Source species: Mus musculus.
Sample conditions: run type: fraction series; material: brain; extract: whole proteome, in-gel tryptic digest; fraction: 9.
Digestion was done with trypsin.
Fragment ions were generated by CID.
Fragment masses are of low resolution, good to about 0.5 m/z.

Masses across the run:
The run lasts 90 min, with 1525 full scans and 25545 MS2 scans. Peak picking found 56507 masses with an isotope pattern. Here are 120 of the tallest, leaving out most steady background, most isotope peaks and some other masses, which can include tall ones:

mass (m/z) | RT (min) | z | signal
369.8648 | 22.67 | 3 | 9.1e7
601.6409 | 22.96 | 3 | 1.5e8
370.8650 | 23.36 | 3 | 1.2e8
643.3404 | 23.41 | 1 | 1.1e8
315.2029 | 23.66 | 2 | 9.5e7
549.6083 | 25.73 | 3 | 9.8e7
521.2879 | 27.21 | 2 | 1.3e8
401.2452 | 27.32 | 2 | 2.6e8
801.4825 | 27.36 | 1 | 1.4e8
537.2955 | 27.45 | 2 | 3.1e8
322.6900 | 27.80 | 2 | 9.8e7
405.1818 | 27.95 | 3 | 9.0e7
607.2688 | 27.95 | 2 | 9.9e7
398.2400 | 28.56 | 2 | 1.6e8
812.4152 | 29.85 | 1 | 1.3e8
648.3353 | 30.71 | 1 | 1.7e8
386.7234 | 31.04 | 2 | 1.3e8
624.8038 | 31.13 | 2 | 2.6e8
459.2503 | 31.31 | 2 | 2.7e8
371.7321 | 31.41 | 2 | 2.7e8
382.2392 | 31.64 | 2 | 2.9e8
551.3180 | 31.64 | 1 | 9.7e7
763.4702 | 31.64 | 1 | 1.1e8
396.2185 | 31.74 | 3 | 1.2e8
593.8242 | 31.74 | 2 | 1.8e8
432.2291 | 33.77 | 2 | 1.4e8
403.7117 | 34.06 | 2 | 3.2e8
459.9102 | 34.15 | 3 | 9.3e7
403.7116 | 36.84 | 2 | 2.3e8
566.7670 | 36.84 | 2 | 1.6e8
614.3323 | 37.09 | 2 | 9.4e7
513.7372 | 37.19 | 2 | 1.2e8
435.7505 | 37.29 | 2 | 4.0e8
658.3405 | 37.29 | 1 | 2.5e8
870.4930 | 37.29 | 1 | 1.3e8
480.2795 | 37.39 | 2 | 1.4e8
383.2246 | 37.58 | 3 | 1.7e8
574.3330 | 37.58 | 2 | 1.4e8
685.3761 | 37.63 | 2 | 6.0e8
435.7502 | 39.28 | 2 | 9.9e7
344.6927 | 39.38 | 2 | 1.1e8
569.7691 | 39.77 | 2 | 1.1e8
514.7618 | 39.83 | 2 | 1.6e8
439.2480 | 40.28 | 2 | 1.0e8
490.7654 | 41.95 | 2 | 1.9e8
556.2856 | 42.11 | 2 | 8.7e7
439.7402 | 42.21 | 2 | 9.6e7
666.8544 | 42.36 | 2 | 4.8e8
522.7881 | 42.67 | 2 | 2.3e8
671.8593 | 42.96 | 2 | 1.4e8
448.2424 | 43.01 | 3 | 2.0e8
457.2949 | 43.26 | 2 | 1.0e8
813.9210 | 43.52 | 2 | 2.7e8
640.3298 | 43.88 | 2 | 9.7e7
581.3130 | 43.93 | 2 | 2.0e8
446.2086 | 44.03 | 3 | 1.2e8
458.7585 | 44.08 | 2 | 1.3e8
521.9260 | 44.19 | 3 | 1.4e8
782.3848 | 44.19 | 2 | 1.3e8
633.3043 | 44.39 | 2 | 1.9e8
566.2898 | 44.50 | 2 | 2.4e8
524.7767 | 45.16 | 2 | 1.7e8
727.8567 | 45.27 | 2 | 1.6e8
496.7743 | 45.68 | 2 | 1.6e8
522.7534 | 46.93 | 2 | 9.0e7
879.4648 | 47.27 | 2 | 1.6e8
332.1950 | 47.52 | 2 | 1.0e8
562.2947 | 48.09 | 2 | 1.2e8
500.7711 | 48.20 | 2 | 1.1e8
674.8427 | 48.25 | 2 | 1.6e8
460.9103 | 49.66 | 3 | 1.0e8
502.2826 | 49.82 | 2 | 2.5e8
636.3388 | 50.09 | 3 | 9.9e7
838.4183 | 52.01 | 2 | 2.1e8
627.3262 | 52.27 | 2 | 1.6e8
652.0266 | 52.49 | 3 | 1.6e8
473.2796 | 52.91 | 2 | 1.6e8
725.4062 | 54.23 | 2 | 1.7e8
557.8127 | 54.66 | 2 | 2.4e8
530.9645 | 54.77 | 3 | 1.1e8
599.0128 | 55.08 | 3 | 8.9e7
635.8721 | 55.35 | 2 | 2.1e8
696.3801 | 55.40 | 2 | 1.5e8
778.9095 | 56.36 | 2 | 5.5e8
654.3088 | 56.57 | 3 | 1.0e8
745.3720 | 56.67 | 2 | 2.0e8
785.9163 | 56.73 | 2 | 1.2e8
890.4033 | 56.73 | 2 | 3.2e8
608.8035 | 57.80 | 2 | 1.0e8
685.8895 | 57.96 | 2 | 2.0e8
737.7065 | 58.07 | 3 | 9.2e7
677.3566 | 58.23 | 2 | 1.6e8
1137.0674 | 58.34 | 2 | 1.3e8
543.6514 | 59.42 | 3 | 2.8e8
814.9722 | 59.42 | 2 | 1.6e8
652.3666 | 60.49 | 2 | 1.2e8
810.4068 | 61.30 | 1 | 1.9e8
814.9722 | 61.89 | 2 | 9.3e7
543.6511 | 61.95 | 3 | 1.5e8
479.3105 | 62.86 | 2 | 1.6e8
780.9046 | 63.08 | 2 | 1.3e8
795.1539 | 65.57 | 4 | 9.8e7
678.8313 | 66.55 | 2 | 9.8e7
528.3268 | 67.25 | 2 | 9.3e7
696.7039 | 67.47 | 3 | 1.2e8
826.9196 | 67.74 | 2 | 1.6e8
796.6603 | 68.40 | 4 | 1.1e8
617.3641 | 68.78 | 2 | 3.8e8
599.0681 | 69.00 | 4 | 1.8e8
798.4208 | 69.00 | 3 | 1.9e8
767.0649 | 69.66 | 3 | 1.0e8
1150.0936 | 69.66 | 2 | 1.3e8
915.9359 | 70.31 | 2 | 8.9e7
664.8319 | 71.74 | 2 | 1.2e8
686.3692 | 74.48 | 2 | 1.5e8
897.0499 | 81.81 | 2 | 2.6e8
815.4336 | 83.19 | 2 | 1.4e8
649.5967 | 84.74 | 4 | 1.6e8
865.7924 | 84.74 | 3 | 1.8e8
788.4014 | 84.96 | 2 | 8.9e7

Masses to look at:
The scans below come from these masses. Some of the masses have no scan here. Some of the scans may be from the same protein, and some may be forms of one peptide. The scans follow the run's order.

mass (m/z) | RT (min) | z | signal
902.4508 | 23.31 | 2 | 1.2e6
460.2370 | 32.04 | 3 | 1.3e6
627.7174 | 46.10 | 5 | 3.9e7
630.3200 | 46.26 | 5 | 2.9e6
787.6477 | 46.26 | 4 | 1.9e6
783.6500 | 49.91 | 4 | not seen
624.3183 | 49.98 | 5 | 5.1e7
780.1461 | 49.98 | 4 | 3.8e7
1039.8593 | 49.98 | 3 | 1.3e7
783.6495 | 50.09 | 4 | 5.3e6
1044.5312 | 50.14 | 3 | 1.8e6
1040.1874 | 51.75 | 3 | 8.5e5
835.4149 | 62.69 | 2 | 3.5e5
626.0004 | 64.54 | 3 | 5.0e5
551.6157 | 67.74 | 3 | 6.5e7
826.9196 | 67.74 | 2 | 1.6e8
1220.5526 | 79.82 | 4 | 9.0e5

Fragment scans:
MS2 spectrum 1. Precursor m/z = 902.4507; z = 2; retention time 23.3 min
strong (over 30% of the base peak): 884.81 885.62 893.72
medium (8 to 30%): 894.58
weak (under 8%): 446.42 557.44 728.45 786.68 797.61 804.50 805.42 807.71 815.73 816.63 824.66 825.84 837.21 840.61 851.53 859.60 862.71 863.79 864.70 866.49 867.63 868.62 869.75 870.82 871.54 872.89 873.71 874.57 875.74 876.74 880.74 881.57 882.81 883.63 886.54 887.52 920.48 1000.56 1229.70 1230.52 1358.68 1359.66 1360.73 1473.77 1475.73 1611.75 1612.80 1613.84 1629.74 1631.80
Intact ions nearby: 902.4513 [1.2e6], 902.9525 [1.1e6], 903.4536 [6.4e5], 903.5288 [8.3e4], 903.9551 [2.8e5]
Putative peptide: RLQ(deam)SIGTENTEENRR
Probability correct: 0.55
Close rivals: RLQSIGTEN(deam)TEENRR [0.20]; RLQSIGTENTEEN(deam)RR [0.05]
Positional isomers that this scan does not fully resolve.
From: Fructose-bisphosphate aldolase A (Aldoa, P05064)
Fragment annotation for the first candidate: precursor-H2O++ 893.72 | y14++ 824.66 | b12+ 1359.66 | b9+ 1000.56 | y4-NH3+ 557.44 | b12+ M+1 1360.73

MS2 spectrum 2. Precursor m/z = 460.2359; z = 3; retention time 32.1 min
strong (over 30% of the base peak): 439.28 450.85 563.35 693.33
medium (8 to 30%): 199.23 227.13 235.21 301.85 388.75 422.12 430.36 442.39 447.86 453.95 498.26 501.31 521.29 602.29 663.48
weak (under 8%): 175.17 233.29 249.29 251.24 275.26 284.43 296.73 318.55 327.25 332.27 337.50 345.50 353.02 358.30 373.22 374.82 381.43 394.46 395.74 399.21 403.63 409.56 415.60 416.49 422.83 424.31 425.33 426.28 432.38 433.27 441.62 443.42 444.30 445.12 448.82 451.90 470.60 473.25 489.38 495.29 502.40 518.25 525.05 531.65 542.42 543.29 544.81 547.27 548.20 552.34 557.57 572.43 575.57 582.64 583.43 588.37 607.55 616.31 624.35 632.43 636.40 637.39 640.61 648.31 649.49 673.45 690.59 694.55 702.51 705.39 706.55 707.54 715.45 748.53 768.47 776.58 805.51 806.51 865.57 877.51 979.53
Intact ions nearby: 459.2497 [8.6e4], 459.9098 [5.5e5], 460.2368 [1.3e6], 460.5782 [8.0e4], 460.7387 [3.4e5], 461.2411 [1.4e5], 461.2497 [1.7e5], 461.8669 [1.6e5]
Putative peptide: PHPYPALTPEQK isolated at M+1
Probability correct: 0.90
From: Fructose-bisphosphate aldolase A (Aldoa, P05064)
Fragment annotation: y10-H2O++ 563.35 | b8++ 439.28 | y4+ 501.31 | b7++ 388.75 | y8++ 442.39 | y5+ 602.29 | b2+ 235.21 | b8-H2O++ 430.36 | precursor-H2O+++ 453.95 | y5++ 301.85 | b6+ 663.48 | b7+ 776.58 | b4+ 495.29 | y6+ 715.45 | b8+ 877.51 | y4+ M+1 502.40

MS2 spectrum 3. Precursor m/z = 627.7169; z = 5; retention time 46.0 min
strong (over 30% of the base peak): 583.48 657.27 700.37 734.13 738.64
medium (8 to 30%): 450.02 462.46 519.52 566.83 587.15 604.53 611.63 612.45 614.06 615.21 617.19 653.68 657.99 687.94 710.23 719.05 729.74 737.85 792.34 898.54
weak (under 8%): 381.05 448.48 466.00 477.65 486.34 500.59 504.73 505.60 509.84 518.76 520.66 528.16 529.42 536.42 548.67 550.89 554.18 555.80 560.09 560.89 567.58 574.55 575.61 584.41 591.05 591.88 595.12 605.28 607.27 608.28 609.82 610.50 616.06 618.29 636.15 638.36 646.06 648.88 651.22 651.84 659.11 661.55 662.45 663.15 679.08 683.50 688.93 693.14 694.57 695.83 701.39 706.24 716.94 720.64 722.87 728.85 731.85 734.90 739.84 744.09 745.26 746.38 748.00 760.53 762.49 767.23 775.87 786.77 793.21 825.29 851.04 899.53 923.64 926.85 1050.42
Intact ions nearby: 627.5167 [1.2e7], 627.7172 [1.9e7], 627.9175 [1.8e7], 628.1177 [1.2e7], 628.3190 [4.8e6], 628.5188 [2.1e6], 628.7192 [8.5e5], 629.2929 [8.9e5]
Putative peptide: ALSDHHVYLEGTLLKPNM(ox)VTPGHAC(cam)TQK isolated at M+1
Probability correct: 0.80
From: Fructose-bisphosphate aldolase A (Aldoa, P05064), if the peptide is right
Fragment annotation: y18+++ 657.27 | y19+++ 700.37 | b10++ 583.48 | y16+++ 604.53 | y15+++ 566.83 | y8+ 898.54 | y8++ 450.02 | y20+++ 737.85 | b8++ 462.46 | y21+++ 792.34 | b13++ 719.05 | y5+ 607.27 | y8+ M+1 899.53

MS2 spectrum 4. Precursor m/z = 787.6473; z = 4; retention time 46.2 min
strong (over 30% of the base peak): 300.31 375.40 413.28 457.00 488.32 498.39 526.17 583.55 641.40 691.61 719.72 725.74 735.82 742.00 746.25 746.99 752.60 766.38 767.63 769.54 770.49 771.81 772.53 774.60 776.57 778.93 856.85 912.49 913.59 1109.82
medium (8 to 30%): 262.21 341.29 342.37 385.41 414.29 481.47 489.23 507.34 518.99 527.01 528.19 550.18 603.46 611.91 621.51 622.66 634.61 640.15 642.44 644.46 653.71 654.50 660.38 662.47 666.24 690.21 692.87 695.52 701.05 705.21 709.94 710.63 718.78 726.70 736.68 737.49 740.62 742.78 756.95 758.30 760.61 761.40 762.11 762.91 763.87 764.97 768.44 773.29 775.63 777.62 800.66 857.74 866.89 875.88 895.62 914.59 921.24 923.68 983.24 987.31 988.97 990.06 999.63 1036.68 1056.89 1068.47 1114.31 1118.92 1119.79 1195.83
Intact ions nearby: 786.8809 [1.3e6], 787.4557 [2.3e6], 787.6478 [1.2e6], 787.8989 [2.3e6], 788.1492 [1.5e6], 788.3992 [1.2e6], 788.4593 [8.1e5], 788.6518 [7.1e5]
Putative peptide: ALSDHHVYLEGTLLKPNM(ox)VTPGHAC(pam)TQK
Probability correct: 0.70
From: Fructose-bisphosphate aldolase A (Aldoa, P05064), if the peptide is right
Fragment annotation: y8+ 912.49 | b20+++ 746.25 | y8+ M+1 913.59 | y15++ 856.85 | b10++ 583.55 | b12++ 662.47 | b20++ 1118.92 | b11++ 611.91 | y4+ 550.18 | b22++ 1195.83 | b9++ 518.99 | y6+ 758.30

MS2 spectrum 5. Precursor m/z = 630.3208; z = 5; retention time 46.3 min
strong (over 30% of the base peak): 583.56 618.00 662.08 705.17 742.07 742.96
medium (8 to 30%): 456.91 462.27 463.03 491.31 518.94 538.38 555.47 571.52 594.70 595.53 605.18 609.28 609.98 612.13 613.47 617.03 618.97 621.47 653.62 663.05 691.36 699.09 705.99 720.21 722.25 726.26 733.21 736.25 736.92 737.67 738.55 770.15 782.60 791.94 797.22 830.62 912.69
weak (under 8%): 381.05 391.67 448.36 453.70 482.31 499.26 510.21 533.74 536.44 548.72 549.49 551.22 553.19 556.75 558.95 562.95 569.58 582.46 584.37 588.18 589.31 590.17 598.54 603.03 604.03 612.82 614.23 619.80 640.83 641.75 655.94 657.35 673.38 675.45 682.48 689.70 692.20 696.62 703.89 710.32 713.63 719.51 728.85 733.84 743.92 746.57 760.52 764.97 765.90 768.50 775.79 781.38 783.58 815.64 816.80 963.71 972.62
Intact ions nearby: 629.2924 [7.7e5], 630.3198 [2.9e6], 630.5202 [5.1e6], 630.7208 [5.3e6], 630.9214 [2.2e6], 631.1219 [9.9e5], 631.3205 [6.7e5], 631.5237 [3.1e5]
Putative peptide: ALSDHHVYLEGTLLKPNM(ox)VTPGHAC(pam)TQK
Probability correct: 0.70
From: Fructose-bisphosphate aldolase A (Aldoa, P05064), if the peptide is right
Fragment annotation: y18+++ or b12++ 662.08 | y19+++ 705.17 | b10++ 583.56 | y5+ 621.47 | b9++ 518.94 | y15+++ 571.52 | y8++ 456.91 | b8++ 462.27 | b15-H2O++ 830.62 | y16+++ 609.28 | b7+ 760.52

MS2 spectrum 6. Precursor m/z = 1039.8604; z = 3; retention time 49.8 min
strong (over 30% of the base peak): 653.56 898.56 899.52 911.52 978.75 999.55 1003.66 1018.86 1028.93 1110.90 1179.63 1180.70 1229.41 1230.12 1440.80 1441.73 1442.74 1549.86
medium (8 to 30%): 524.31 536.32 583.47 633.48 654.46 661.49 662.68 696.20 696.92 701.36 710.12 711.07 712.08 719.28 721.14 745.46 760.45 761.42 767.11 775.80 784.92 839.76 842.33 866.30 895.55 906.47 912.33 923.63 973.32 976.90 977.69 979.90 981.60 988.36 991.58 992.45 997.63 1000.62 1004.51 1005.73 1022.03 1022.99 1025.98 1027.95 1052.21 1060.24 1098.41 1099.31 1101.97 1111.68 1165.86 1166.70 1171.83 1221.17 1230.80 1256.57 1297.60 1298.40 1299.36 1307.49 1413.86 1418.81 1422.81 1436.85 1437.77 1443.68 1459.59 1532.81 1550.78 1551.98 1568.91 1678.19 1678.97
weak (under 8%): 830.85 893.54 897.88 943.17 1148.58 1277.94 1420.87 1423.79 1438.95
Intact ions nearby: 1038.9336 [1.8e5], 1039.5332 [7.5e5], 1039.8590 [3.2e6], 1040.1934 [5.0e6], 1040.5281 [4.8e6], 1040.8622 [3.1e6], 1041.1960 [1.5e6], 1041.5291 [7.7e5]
Putative peptide: ALSDHHVYLEGTLLKPNMVTPGHAC(cam)TQK
Probability correct: 0.99
From: Fructose-bisphosphate aldolase A (Aldoa, P05064)
Fragment annotation: y13+ 1440.80 | y13+ M+1 1441.73 | y8+ 898.56 | y24+++ 911.52 | y22++ or y11+ 1229.41 | y21++ 1179.63 | y9+ 999.55 | y8+ M+1 899.52 | y26+++ 978.75 | b20++ 1110.90 | b14+ 1549.86 | y9+ M+1 1000.62 | y20++ or y10+ 1098.41 | b12++ 662.68 | y13++ 721.14 | b13+ 1436.85 | b15++ 839.76 | b14+ M+1 1550.78 | b13+ M+1 1437.77 | b8+ 923.63 | b7+ 760.45 | y14++ 784.92 | y23++ 1297.60 | b10++ 583.47 | b19++ 1060.24 | b23++ 1256.57 | y4+ 536.32 | b6+ 661.49 | y14+ 1568.91 | b5+ 524.31 | b13-H2O+ 1418.81 | b7+ M+1 761.42 | y16++ 897.88 | b10-NH3+ 1148.58

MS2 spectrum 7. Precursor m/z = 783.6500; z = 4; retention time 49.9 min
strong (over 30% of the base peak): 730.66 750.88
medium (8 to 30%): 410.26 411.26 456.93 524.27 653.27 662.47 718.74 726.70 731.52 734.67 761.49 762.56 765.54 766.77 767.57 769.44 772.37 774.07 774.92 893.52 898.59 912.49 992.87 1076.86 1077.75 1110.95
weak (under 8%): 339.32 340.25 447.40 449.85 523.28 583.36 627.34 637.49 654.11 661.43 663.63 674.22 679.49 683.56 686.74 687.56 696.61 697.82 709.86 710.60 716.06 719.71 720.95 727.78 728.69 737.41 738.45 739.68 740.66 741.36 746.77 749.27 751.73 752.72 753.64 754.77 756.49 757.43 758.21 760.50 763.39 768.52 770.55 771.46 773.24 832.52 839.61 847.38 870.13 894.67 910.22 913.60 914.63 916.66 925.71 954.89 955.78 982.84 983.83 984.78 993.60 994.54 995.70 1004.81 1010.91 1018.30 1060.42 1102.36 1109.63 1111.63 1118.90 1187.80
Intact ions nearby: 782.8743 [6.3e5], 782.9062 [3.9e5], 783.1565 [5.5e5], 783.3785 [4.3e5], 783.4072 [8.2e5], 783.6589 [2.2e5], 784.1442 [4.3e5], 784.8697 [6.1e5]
Compared with scan 6, the neutral mass is about 14.01 Da heavier. Shared peaks include that scan's b5+, b6+, b7+, b12++ and b20++. Moved by the same mass: scan 6's y8+ to 912.49.
Putative peptide: ALSDHHVYLEGTLLKPNMVTPGHAC(pam)TQK
Probability correct: 0.65
From: Fructose-bisphosphate aldolase A (Aldoa, P05064), if the peptide is right
Fragment annotation: b12++ 662.47 | b5+ 524.27 | b20++ 1110.95 | y8++ 456.93 | y8+ 912.49 | b7+ 760.50 | y8+ M+1 913.60 | b6+ 661.43

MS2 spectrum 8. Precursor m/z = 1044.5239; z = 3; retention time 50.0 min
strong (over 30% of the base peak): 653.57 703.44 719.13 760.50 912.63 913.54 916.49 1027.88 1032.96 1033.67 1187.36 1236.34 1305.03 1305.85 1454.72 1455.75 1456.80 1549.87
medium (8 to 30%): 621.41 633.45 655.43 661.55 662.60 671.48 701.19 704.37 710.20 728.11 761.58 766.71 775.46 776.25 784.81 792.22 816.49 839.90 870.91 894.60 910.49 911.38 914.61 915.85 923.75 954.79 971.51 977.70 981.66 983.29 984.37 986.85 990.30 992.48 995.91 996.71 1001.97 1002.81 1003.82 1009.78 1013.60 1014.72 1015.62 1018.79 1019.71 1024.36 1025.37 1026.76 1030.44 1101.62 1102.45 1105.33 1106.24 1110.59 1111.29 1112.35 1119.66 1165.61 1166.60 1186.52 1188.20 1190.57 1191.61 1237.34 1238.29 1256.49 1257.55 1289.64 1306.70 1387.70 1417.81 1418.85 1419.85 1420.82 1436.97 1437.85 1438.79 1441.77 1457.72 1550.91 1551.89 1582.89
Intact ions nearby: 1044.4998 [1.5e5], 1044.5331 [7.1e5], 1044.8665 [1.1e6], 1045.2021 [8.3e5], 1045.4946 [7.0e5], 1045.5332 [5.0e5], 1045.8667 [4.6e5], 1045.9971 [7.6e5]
Against scan 6, the neutral mass is about 13.99 Da heavier. Recurring here: that scan's b7+, b12++, b14+, b20++ and b23++. Moved by the same mass, divided by the ion's charge: scan 6's y8+ to 912.63, y9+ to 1013.60, y13+ to 1454.72, y14+ to 1582.89, y23++ to 1305.03.
Putative peptide: ALSDHHVYLEGTLLKPNMVTPGHAC(pam)TQK
Probability correct: 0.70
From: Fructose-bisphosphate aldolase A (Aldoa, P05064), if the peptide is right
Fragment annotation: y13+ 1454.72 | y13+ M+1 1455.75 | y8+ 912.63 | y22++ 1236.34 | y23++ 1305.03 | b7+ 760.50 | b14+ 1549.87 | y8+ M+1 913.54 | b13++ 719.13 | b14++ 775.46 | y18++ 984.37 | b12++ 662.60 | b10+ 1165.61 | b23++ 1256.49 | b14+ M+1 1550.91 | y9+ 1013.60 | y14++ or b22+++ 792.22 | b20++ 1110.59 | y20++ 1105.33 | b7+ M+1 761.58 | b10+ M+1 1166.60 | y14+ 1582.89 | y5+ 621.41

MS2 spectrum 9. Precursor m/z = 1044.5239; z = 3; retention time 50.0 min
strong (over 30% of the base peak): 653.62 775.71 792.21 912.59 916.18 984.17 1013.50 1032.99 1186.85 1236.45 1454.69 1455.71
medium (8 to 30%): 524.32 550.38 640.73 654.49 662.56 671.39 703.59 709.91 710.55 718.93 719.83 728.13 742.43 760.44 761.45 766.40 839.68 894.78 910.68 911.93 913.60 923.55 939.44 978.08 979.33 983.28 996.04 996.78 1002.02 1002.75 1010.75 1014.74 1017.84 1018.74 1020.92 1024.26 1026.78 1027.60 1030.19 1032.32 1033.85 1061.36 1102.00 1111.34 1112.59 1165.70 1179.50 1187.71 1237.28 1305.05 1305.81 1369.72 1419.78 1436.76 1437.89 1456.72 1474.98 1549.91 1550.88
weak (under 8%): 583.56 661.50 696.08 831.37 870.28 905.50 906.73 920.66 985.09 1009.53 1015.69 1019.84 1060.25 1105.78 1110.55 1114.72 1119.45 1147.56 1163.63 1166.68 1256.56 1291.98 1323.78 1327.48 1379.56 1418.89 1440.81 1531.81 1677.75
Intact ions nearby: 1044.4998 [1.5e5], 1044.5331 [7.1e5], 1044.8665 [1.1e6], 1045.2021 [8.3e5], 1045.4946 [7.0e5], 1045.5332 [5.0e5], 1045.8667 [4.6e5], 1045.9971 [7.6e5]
Against scan 6, the neutral mass is about 13.99 Da heavier. Recurring here: scan 6's b7+, b8+, b10++, b12++, b13+, b14+, b19++ and b20++. Shifted by that mass, divided by the ion's charge: scan 6's y4+ to 550.38, y8+ to 912.59, y9+ to 1013.50, y13+ to 1454.69, y13++ to 728.13.
Putative peptide: ALSDHHVYLEGTLLKPNMVTPGHAC(pam)TQK
Probability correct: 0.65
From: Fructose-bisphosphate aldolase A (Aldoa, P05064), if the peptide is right
Fragment annotation: y13+ 1454.69 | y13+ M+1 1455.71 | y8+ 912.59 | y24+++ 916.18 | y21++ 1186.85 | y18++ 984.17 | b14++ 775.71 | y9+ 1013.50 | y22++ 1236.45 | y14++ or b22+++ 792.21 | y23++ 1305.05 | b13+ 1436.76 | y8+ M+1 913.60 | b14+ M+1 1550.88 | b14+ 1549.91 | b13+ M+1 1437.89 | b7+ 760.44 | b12++ 662.56 | y10+ 1112.59 | b15++ or y15-H2O++ 839.68 | b13++ 718.93 | b18++ 1010.75 | b10+ 1165.70 | b7+ M+1 761.45 | b14-H2O++ 766.40 | y13++ 728.13 | b8+ 923.55 | b25-H2O++ 1369.72 | y4+ 550.38 | b7-H2O+ 742.43 | b5+ 524.32 | b20++ 1110.55 | b10+ M+1 1166.68 | b12+ 1323.78 | b10-H2O+ 1147.56 | b24++ 1291.98 | b14-H2O+ 1531.81 | b10++ 583.56 | b19++ 1060.25

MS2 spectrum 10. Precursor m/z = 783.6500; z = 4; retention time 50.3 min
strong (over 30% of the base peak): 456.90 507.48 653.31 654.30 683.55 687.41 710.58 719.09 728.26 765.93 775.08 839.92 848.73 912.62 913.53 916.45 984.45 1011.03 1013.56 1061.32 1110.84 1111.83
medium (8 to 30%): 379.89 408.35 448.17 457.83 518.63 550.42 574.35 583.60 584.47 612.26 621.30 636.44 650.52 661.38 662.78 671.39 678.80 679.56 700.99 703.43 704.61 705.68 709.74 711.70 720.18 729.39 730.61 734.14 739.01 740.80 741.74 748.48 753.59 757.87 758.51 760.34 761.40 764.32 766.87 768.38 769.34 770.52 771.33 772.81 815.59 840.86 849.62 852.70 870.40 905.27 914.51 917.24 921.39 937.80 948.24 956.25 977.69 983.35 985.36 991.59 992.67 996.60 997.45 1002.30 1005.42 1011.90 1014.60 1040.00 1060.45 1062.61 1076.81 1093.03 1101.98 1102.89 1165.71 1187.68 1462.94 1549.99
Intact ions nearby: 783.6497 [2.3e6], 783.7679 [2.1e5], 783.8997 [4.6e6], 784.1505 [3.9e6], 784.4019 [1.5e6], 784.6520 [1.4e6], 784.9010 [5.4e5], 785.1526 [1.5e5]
Relative to scan 6, this peptide measures about 14.01 Da heavier. The peaks in common include scan 6's b6+, b7+, b14+, b15++, b19++ and b20++. Moved by the same mass, divided by the ion's charge: scan 6's y4+ to 550.42, y8+ to 912.62, y9+ to 1013.56, y16++ to 905.27.
Putative peptide: ALSDHHVYLEGTLLKPNMVTPGHAC(pam)TQK
Probability correct: 0.70
From: Fructose-bisphosphate aldolase A (Aldoa, P05064), if the peptide is right
Fragment annotation: y8+ 912.62 | b20++ 1110.84 | y8+ M+1 913.53 | y8++ 456.90 | b13++ 719.09 | y18++ 984.45 | b15++ 839.92 | y9++ 507.48 | y15++ 848.73 | y9+ 1013.56 | b22++ 1187.68 | y5+ 621.30 | b7+ 760.34 | y12++ 679.56 | b6+ 661.38 | y16++ 905.27 | y9+ M+1 1014.60 | b14+ 1549.99 | b19++ 1060.45 | y4+ 550.42 | y6+ 758.51 | b10+ 1165.71

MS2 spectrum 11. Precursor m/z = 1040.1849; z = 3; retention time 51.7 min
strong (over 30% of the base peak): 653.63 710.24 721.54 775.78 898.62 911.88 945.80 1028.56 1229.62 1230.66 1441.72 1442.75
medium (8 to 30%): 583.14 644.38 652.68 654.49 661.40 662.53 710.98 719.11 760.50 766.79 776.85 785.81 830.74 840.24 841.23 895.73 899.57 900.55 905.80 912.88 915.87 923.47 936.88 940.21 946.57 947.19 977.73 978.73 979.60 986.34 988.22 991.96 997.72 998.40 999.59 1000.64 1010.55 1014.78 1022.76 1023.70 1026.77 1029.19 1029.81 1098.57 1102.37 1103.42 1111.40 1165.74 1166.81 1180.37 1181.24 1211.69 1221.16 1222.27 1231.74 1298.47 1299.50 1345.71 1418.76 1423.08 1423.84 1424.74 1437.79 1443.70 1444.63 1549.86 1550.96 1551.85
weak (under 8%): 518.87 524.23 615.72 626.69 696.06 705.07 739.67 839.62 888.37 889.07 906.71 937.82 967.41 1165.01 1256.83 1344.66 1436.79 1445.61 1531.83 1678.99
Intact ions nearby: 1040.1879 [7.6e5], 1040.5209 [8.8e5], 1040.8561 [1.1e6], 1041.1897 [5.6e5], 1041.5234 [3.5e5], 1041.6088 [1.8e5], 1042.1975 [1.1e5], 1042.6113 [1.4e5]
Relative to scan 6, the neutral mass is about 0.97 Da heavier. Shared peaks include scan 6's b13+, b14+, b15++, b20++, b23++, y9+, y13++ and y24+++.
Putative peptide: ALSDHHVYLEGTLLKPN(deam)MVTPGHAC(cam)TQK
Probability correct: 0.70
Close rivals: ALSDHHVYLEGTLLKPNMVTPGHAC(cam)TQ(deam)K [0.15]
Positional isomers that this scan does not fully resolve.
From: Fructose-bisphosphate aldolase A (Aldoa, P05064), if the peptide is right
Fragment annotation for the first candidate: y13+ 1441.72 | b17++ 945.80 | y11+ 1229.62 | y11+ M+1 1230.66 | y13+ M+1 1442.75 | y24+++ 911.88 | y16++ or y8+ 898.62 | b14++ 775.78 | y13++ 721.54 | b13++ 719.11 | y21++ 1180.37 | b14+ 1549.86 | y23++ 1298.47 | b12++ 662.53 | b7+ 760.50 | y9+ 999.59 | y14++ 785.81 | y10+ or y20++ 1098.57 | b14+ M+1 1550.96 | b6+ 661.40 | b10+ 1165.74 | b8+ 923.47 | y9+ M+1 1000.64 | b20++ 1111.40 | y18++ 977.73 | b10+ M+1 1166.81 | y11-H2O+ 1211.69 | b13-H2O+ 1418.76 | b26++ 1423.08 | b13+ 1436.79 | b16++ 888.37 | b14-H2O+ 1531.83 | y12+ 1344.66 | b23++ 1256.83 | b9++ 518.87 | b15++ 839.62 | b5+ 524.23

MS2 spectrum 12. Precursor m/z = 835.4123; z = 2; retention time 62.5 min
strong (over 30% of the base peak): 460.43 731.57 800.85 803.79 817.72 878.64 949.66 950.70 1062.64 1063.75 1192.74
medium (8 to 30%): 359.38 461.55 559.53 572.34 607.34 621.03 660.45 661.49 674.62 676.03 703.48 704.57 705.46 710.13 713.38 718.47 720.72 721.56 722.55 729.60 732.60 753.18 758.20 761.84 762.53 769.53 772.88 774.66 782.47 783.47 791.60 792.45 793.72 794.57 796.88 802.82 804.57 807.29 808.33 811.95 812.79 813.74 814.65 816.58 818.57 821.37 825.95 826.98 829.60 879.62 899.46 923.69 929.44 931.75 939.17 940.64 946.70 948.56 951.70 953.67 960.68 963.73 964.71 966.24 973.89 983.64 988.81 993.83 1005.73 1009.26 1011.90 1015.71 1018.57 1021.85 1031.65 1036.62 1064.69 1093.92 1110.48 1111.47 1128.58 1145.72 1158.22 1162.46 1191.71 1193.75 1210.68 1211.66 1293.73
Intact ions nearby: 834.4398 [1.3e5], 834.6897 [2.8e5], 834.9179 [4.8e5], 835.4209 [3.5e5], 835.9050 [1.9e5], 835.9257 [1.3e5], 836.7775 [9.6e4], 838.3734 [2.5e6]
Putative peptide: FSN(deam)EEIAM(ox)ATVTALR
Probability correct: 0.90
From: Fructose-bisphosphate aldolase A (Aldoa, P05064)
Fragment annotation: y9+ 949.66 | y9+ M+1 950.70 | y4+ 460.43 | y7+ 731.57 | y10+ 1062.64 | y8+ 878.64 | y6+ 660.45 | y11+ 1191.71 | b6-H2O+ 703.48 | b6+ 721.56 | y8+ M+1 879.62 | y7+ M+1 732.60 | y3+ 359.38 | y5+ 559.53 | b11+ 1210.68 | b11+ M+1 1211.66 | b12-H2O+ 1293.73 | b6+ M+1 722.55

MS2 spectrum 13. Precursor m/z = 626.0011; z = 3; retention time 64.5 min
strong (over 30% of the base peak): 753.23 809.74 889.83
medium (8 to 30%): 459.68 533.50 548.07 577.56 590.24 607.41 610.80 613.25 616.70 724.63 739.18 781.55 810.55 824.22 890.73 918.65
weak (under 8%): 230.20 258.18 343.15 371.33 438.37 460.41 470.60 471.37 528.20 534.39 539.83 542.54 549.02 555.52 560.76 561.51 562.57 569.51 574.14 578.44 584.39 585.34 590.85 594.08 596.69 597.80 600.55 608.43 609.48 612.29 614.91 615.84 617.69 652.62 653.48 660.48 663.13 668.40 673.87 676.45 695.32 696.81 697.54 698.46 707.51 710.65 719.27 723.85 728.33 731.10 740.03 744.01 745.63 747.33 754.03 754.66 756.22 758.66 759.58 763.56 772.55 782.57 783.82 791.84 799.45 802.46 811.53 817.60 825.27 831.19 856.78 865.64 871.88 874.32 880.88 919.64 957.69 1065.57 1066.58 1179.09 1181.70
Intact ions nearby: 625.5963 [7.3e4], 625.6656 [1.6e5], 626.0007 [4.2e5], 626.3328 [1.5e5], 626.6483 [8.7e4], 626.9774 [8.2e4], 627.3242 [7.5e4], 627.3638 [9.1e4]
Putative peptide: PC(cam)IGGVILFHETLYEK
Probability correct: 0.90
From: Fructose-bisphosphate aldolase A (Aldoa, P05064) (or a close relative)
Fragment annotation: y14++ 809.74 | y13++ 753.23 | y15++ 889.83 | y9++ 590.24 | b10++ 548.07 | b7+ 697.54 | b6+ 584.39 | b9+ 957.69 | b3+ 371.33 | a2+ 230.20 | b7+ M+1 698.46

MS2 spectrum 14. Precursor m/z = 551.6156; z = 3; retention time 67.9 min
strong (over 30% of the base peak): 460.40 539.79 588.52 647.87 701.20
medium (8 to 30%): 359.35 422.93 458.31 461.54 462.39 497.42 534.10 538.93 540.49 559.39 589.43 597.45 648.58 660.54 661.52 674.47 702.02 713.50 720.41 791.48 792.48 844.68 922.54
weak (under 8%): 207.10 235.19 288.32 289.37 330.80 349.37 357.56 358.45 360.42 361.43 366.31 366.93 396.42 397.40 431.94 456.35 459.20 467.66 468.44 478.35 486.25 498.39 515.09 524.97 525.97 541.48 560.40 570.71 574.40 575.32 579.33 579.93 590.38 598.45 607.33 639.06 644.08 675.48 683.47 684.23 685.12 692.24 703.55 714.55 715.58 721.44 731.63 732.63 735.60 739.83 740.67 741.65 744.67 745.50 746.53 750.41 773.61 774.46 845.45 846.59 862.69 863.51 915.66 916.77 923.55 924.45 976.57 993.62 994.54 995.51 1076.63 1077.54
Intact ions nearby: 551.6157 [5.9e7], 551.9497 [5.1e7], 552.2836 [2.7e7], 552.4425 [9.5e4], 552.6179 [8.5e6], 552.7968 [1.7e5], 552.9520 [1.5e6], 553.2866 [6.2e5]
Relative to scan 12, the neutral mass is about 16.99 Da lighter. Recurring here: scan 12's y3+, y4+, y5+, y6+ and y7+.
Putative peptide: FSNEEIAMATVTALR
Probability correct: 0.99
From: Fructose-bisphosphate aldolase A (Aldoa, P05064)
Fragment annotation: y11++ 588.52 | y4+ 460.40 | y13-H2O++ 701.20 | b12++ 647.87 | b9++ 497.42 | b13-H2O++ 674.47 | y4+ M+1 461.54 | y6+ 660.54 | y3+ 359.35 | y5+ 559.39 | b6+ 720.41 | b7+ 791.48 | y7-H2O+ 713.50 | b10-H2O++ 538.93 | y8-H2O++ 422.93 | b11++ 597.45 | b8+ 922.54 | y9-H2O++ 458.31 | y6+ M+1 661.52 | b7+ M+1 792.48 | y2+ 288.32 | y7+ 731.63 | b7++ 396.42 | b2+ 235.19 | b8+ M+1 923.55 | b10-NH3+ 1077.54 | y5+ M+1 560.40 | b4+ 478.35 | y7++ 366.31 | b13++ 683.47 | b7-NH3+ 774.46 | y7+ M+1 732.63 | b5+ 607.33 | b6+ M+1 721.44 | y6++ 330.80 | y8+ 862.69 | b9+ 993.62

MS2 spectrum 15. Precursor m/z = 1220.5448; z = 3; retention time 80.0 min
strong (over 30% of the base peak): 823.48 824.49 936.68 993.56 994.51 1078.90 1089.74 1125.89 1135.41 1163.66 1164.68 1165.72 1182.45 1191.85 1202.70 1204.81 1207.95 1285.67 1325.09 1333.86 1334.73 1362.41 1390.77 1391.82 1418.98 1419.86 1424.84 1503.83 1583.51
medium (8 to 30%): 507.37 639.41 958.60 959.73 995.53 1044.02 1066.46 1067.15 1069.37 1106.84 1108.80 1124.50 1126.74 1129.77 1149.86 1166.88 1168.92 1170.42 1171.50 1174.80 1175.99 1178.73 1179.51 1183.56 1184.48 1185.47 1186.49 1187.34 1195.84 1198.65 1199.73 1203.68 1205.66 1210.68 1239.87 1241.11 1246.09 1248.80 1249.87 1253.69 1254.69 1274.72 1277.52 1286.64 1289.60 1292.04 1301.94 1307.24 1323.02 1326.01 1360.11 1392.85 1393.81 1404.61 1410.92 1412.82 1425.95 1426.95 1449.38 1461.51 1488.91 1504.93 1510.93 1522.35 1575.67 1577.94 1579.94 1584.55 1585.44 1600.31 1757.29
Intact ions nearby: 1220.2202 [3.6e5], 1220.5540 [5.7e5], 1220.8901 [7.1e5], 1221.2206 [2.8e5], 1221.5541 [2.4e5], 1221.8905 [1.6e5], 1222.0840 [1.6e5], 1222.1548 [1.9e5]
Putative peptide: GHSELDTAFMYC(cam)DGQ(deam)SENILGGLGLGLGSGDC(cam)TVK
Probability correct: 0.45
Close rivals: GHSELDTAFMYC(cam)DGQSEN(deam)ILGGLGLGLGSGDC(cam)TVK [0.40]
Positional isomers that this scan does not fully resolve.
From: Aflatoxin B1 aldehyde reductase member 2 (Akr7a2, Q8CG76)
Fragment annotation for the first candidate: y12+ 1163.66 | y15+ 1390.77 | y10+ 993.56 | y12+ M+1 1164.68 | y8+ 823.48 | y14+ 1333.86 | y15+ M+1 1391.82 | y16+ 1503.83 | y14+ M+1 1334.73 | b20++ 1135.41 | b19++ 1078.90 | y10+ M+1 994.51 | y8+ M+1 824.49 | y9+ 936.68 | y24++ 1204.81 | b34++ 1757.29 | y16+ M+1 1504.93 | y22++ 1067.15 | b9+ 958.60 | b6+ 639.41 | y4+ 507.37

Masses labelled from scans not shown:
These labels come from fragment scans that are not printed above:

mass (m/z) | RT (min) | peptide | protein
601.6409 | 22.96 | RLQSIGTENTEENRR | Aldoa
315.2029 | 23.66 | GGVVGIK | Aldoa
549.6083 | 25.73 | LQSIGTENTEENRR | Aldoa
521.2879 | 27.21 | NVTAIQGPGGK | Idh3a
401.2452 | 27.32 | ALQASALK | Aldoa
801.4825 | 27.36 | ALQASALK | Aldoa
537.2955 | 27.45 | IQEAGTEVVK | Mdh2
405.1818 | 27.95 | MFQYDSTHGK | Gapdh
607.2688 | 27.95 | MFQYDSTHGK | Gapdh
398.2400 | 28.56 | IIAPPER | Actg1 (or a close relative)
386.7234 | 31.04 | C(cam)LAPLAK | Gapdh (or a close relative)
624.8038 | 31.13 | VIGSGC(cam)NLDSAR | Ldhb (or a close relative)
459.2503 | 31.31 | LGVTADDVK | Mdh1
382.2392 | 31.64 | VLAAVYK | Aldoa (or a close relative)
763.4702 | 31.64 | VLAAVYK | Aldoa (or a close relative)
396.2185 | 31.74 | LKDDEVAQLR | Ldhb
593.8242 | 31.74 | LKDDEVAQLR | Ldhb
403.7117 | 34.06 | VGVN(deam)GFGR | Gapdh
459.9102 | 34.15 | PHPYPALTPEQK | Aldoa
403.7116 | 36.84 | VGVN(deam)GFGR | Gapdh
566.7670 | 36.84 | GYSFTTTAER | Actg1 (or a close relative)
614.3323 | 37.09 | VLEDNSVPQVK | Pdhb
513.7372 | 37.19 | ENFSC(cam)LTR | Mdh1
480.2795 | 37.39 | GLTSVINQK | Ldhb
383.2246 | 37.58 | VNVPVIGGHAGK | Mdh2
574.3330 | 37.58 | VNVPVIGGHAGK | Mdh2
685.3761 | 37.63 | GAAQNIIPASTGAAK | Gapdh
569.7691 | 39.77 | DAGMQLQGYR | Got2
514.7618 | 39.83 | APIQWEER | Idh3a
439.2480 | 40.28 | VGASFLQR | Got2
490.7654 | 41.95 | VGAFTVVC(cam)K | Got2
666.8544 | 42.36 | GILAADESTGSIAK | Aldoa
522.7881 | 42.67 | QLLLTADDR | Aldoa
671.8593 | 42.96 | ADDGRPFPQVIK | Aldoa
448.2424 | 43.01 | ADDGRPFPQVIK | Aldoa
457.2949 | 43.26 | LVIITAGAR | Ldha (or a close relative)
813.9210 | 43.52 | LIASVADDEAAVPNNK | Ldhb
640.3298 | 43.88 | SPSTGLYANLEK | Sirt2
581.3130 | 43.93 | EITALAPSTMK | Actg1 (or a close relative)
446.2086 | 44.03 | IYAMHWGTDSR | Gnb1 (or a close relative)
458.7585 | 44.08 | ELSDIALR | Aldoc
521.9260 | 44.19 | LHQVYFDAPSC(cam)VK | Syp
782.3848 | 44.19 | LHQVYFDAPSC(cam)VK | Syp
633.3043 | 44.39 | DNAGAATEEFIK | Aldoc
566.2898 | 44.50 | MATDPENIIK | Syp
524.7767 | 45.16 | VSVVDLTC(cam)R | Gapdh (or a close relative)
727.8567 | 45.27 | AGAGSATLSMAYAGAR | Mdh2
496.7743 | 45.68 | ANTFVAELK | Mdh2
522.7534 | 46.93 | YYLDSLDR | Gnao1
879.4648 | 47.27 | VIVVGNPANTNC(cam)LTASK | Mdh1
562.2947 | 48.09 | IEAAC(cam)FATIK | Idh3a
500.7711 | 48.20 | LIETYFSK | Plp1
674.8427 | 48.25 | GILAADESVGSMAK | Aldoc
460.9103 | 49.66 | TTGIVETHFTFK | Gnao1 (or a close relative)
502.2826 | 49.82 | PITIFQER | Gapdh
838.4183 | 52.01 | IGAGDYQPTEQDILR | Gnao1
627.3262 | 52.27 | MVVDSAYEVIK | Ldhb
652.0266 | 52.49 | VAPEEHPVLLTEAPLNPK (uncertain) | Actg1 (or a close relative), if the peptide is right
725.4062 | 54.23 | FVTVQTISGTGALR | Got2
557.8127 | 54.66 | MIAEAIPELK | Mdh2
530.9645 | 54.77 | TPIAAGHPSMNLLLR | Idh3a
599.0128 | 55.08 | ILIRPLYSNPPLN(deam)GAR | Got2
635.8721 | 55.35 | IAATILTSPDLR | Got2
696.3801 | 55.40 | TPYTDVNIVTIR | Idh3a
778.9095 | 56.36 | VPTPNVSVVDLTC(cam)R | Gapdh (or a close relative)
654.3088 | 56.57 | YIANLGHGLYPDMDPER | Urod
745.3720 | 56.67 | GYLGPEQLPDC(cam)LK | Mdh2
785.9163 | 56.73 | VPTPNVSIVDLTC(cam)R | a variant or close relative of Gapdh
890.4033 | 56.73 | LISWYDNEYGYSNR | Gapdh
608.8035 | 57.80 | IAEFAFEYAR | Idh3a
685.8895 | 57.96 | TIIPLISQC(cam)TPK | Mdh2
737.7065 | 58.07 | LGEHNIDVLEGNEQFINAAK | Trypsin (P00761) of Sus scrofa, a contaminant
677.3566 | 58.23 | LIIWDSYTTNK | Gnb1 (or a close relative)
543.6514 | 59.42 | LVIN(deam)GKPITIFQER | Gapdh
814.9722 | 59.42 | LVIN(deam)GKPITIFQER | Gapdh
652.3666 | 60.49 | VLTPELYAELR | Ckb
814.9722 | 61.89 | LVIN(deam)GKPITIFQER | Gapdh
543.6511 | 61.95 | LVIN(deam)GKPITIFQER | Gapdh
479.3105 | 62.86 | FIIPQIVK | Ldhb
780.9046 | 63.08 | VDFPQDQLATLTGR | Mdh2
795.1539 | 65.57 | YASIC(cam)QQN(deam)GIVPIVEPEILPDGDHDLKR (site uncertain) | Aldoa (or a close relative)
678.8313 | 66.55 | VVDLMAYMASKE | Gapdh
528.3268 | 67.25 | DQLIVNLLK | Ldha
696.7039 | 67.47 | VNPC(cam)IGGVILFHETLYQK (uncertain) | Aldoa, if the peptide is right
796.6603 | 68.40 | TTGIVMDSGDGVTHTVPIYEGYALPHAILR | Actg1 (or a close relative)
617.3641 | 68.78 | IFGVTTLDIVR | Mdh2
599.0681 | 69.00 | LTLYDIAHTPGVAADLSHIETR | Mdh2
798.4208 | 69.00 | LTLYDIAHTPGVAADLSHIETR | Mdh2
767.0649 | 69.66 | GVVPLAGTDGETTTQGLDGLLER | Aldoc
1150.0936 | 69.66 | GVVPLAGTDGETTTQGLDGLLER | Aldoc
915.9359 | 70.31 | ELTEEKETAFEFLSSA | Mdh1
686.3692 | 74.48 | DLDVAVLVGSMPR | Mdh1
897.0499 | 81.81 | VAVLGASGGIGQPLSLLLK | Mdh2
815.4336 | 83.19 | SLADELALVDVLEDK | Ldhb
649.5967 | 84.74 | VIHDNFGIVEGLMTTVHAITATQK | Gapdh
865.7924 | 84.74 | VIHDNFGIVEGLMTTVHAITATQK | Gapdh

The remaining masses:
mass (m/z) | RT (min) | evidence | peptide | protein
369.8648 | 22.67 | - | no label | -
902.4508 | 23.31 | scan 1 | RLQ(deam)SIGTENTEENRR (site uncertain) | Aldoa
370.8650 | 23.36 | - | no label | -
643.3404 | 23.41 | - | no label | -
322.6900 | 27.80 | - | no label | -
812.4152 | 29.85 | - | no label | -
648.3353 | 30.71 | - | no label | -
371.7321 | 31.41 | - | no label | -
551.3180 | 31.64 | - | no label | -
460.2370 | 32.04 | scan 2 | PHPYPALTPEQK isolated at M+1 | Aldoa
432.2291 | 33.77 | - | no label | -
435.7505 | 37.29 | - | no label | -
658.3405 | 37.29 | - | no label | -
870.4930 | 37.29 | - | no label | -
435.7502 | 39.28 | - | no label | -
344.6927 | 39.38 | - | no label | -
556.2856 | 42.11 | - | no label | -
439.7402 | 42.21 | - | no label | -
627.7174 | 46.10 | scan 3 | ALSDHHVYLEGTLLKPNM(ox)VTPGHAC(cam)TQK isolated at M+1 (uncertain) | Aldoa, if the peptide is right
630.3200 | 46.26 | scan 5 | ALSDHHVYLEGTLLKPNM(ox)VTPGHAC(pam)TQK (uncertain) | Aldoa, if the peptide is right
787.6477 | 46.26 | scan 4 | ALSDHHVYLEGTLLKPNM(ox)VTPGHAC(pam)TQK (uncertain) | Aldoa, if the peptide is right
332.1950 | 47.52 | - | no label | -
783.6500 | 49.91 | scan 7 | ALSDHHVYLEGTLLKPNMVTPGHAC(pam)TQK (uncertain) | Aldoa, if the peptide is right
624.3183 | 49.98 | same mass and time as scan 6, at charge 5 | ALSDHHVYLEGTLLKPNMVTPGHAC(cam)TQK | Aldoa
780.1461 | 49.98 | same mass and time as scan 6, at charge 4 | ALSDHHVYLEGTLLKPNMVTPGHAC(cam)TQK | Aldoa
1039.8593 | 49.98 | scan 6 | ALSDHHVYLEGTLLKPNMVTPGHAC(cam)TQK | Aldoa
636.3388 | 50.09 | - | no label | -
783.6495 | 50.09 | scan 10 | ALSDHHVYLEGTLLKPNMVTPGHAC(pam)TQK (uncertain) | Aldoa, if the peptide is right
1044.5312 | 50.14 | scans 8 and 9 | ALSDHHVYLEGTLLKPNMVTPGHAC(pam)TQK (uncertain) | Aldoa, if the peptide is right
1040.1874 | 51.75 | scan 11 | ALSDHHVYLEGTLLKPN(deam)MVTPGHAC(cam)TQK (uncertain) | Aldoa, if the peptide is right
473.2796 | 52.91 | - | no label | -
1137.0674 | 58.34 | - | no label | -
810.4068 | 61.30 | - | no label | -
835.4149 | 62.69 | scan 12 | FSN(deam)EEIAM(ox)ATVTALR | Aldoa
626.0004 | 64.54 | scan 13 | PC(cam)IGGVILFHETLYEK | Aldoa (or a close relative)
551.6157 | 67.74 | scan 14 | FSNEEIAMATVTALR | Aldoa
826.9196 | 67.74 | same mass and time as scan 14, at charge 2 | FSNEEIAMATVTALR | Aldoa
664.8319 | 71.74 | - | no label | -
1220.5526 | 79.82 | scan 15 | GHSELDTAFMYC(cam)DGQ(deam)SENILGGLGLGLGSGDC(cam)TVK (site uncertain) | Akr7a2
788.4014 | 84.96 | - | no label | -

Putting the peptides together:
- Scans 1, 2, 6, 12, 13 and 14: 5 peptides of Fructose-bisphosphate aldolase A (Aldoa, P05064). These scans cover residues 2-13, 43-57, 72-87 and 216-258 of its 364 residues. 1 of the peptides could also come from a close relative. Scans 3, 4, 5, 7, 8, 9, 10 and 11 may belong here too.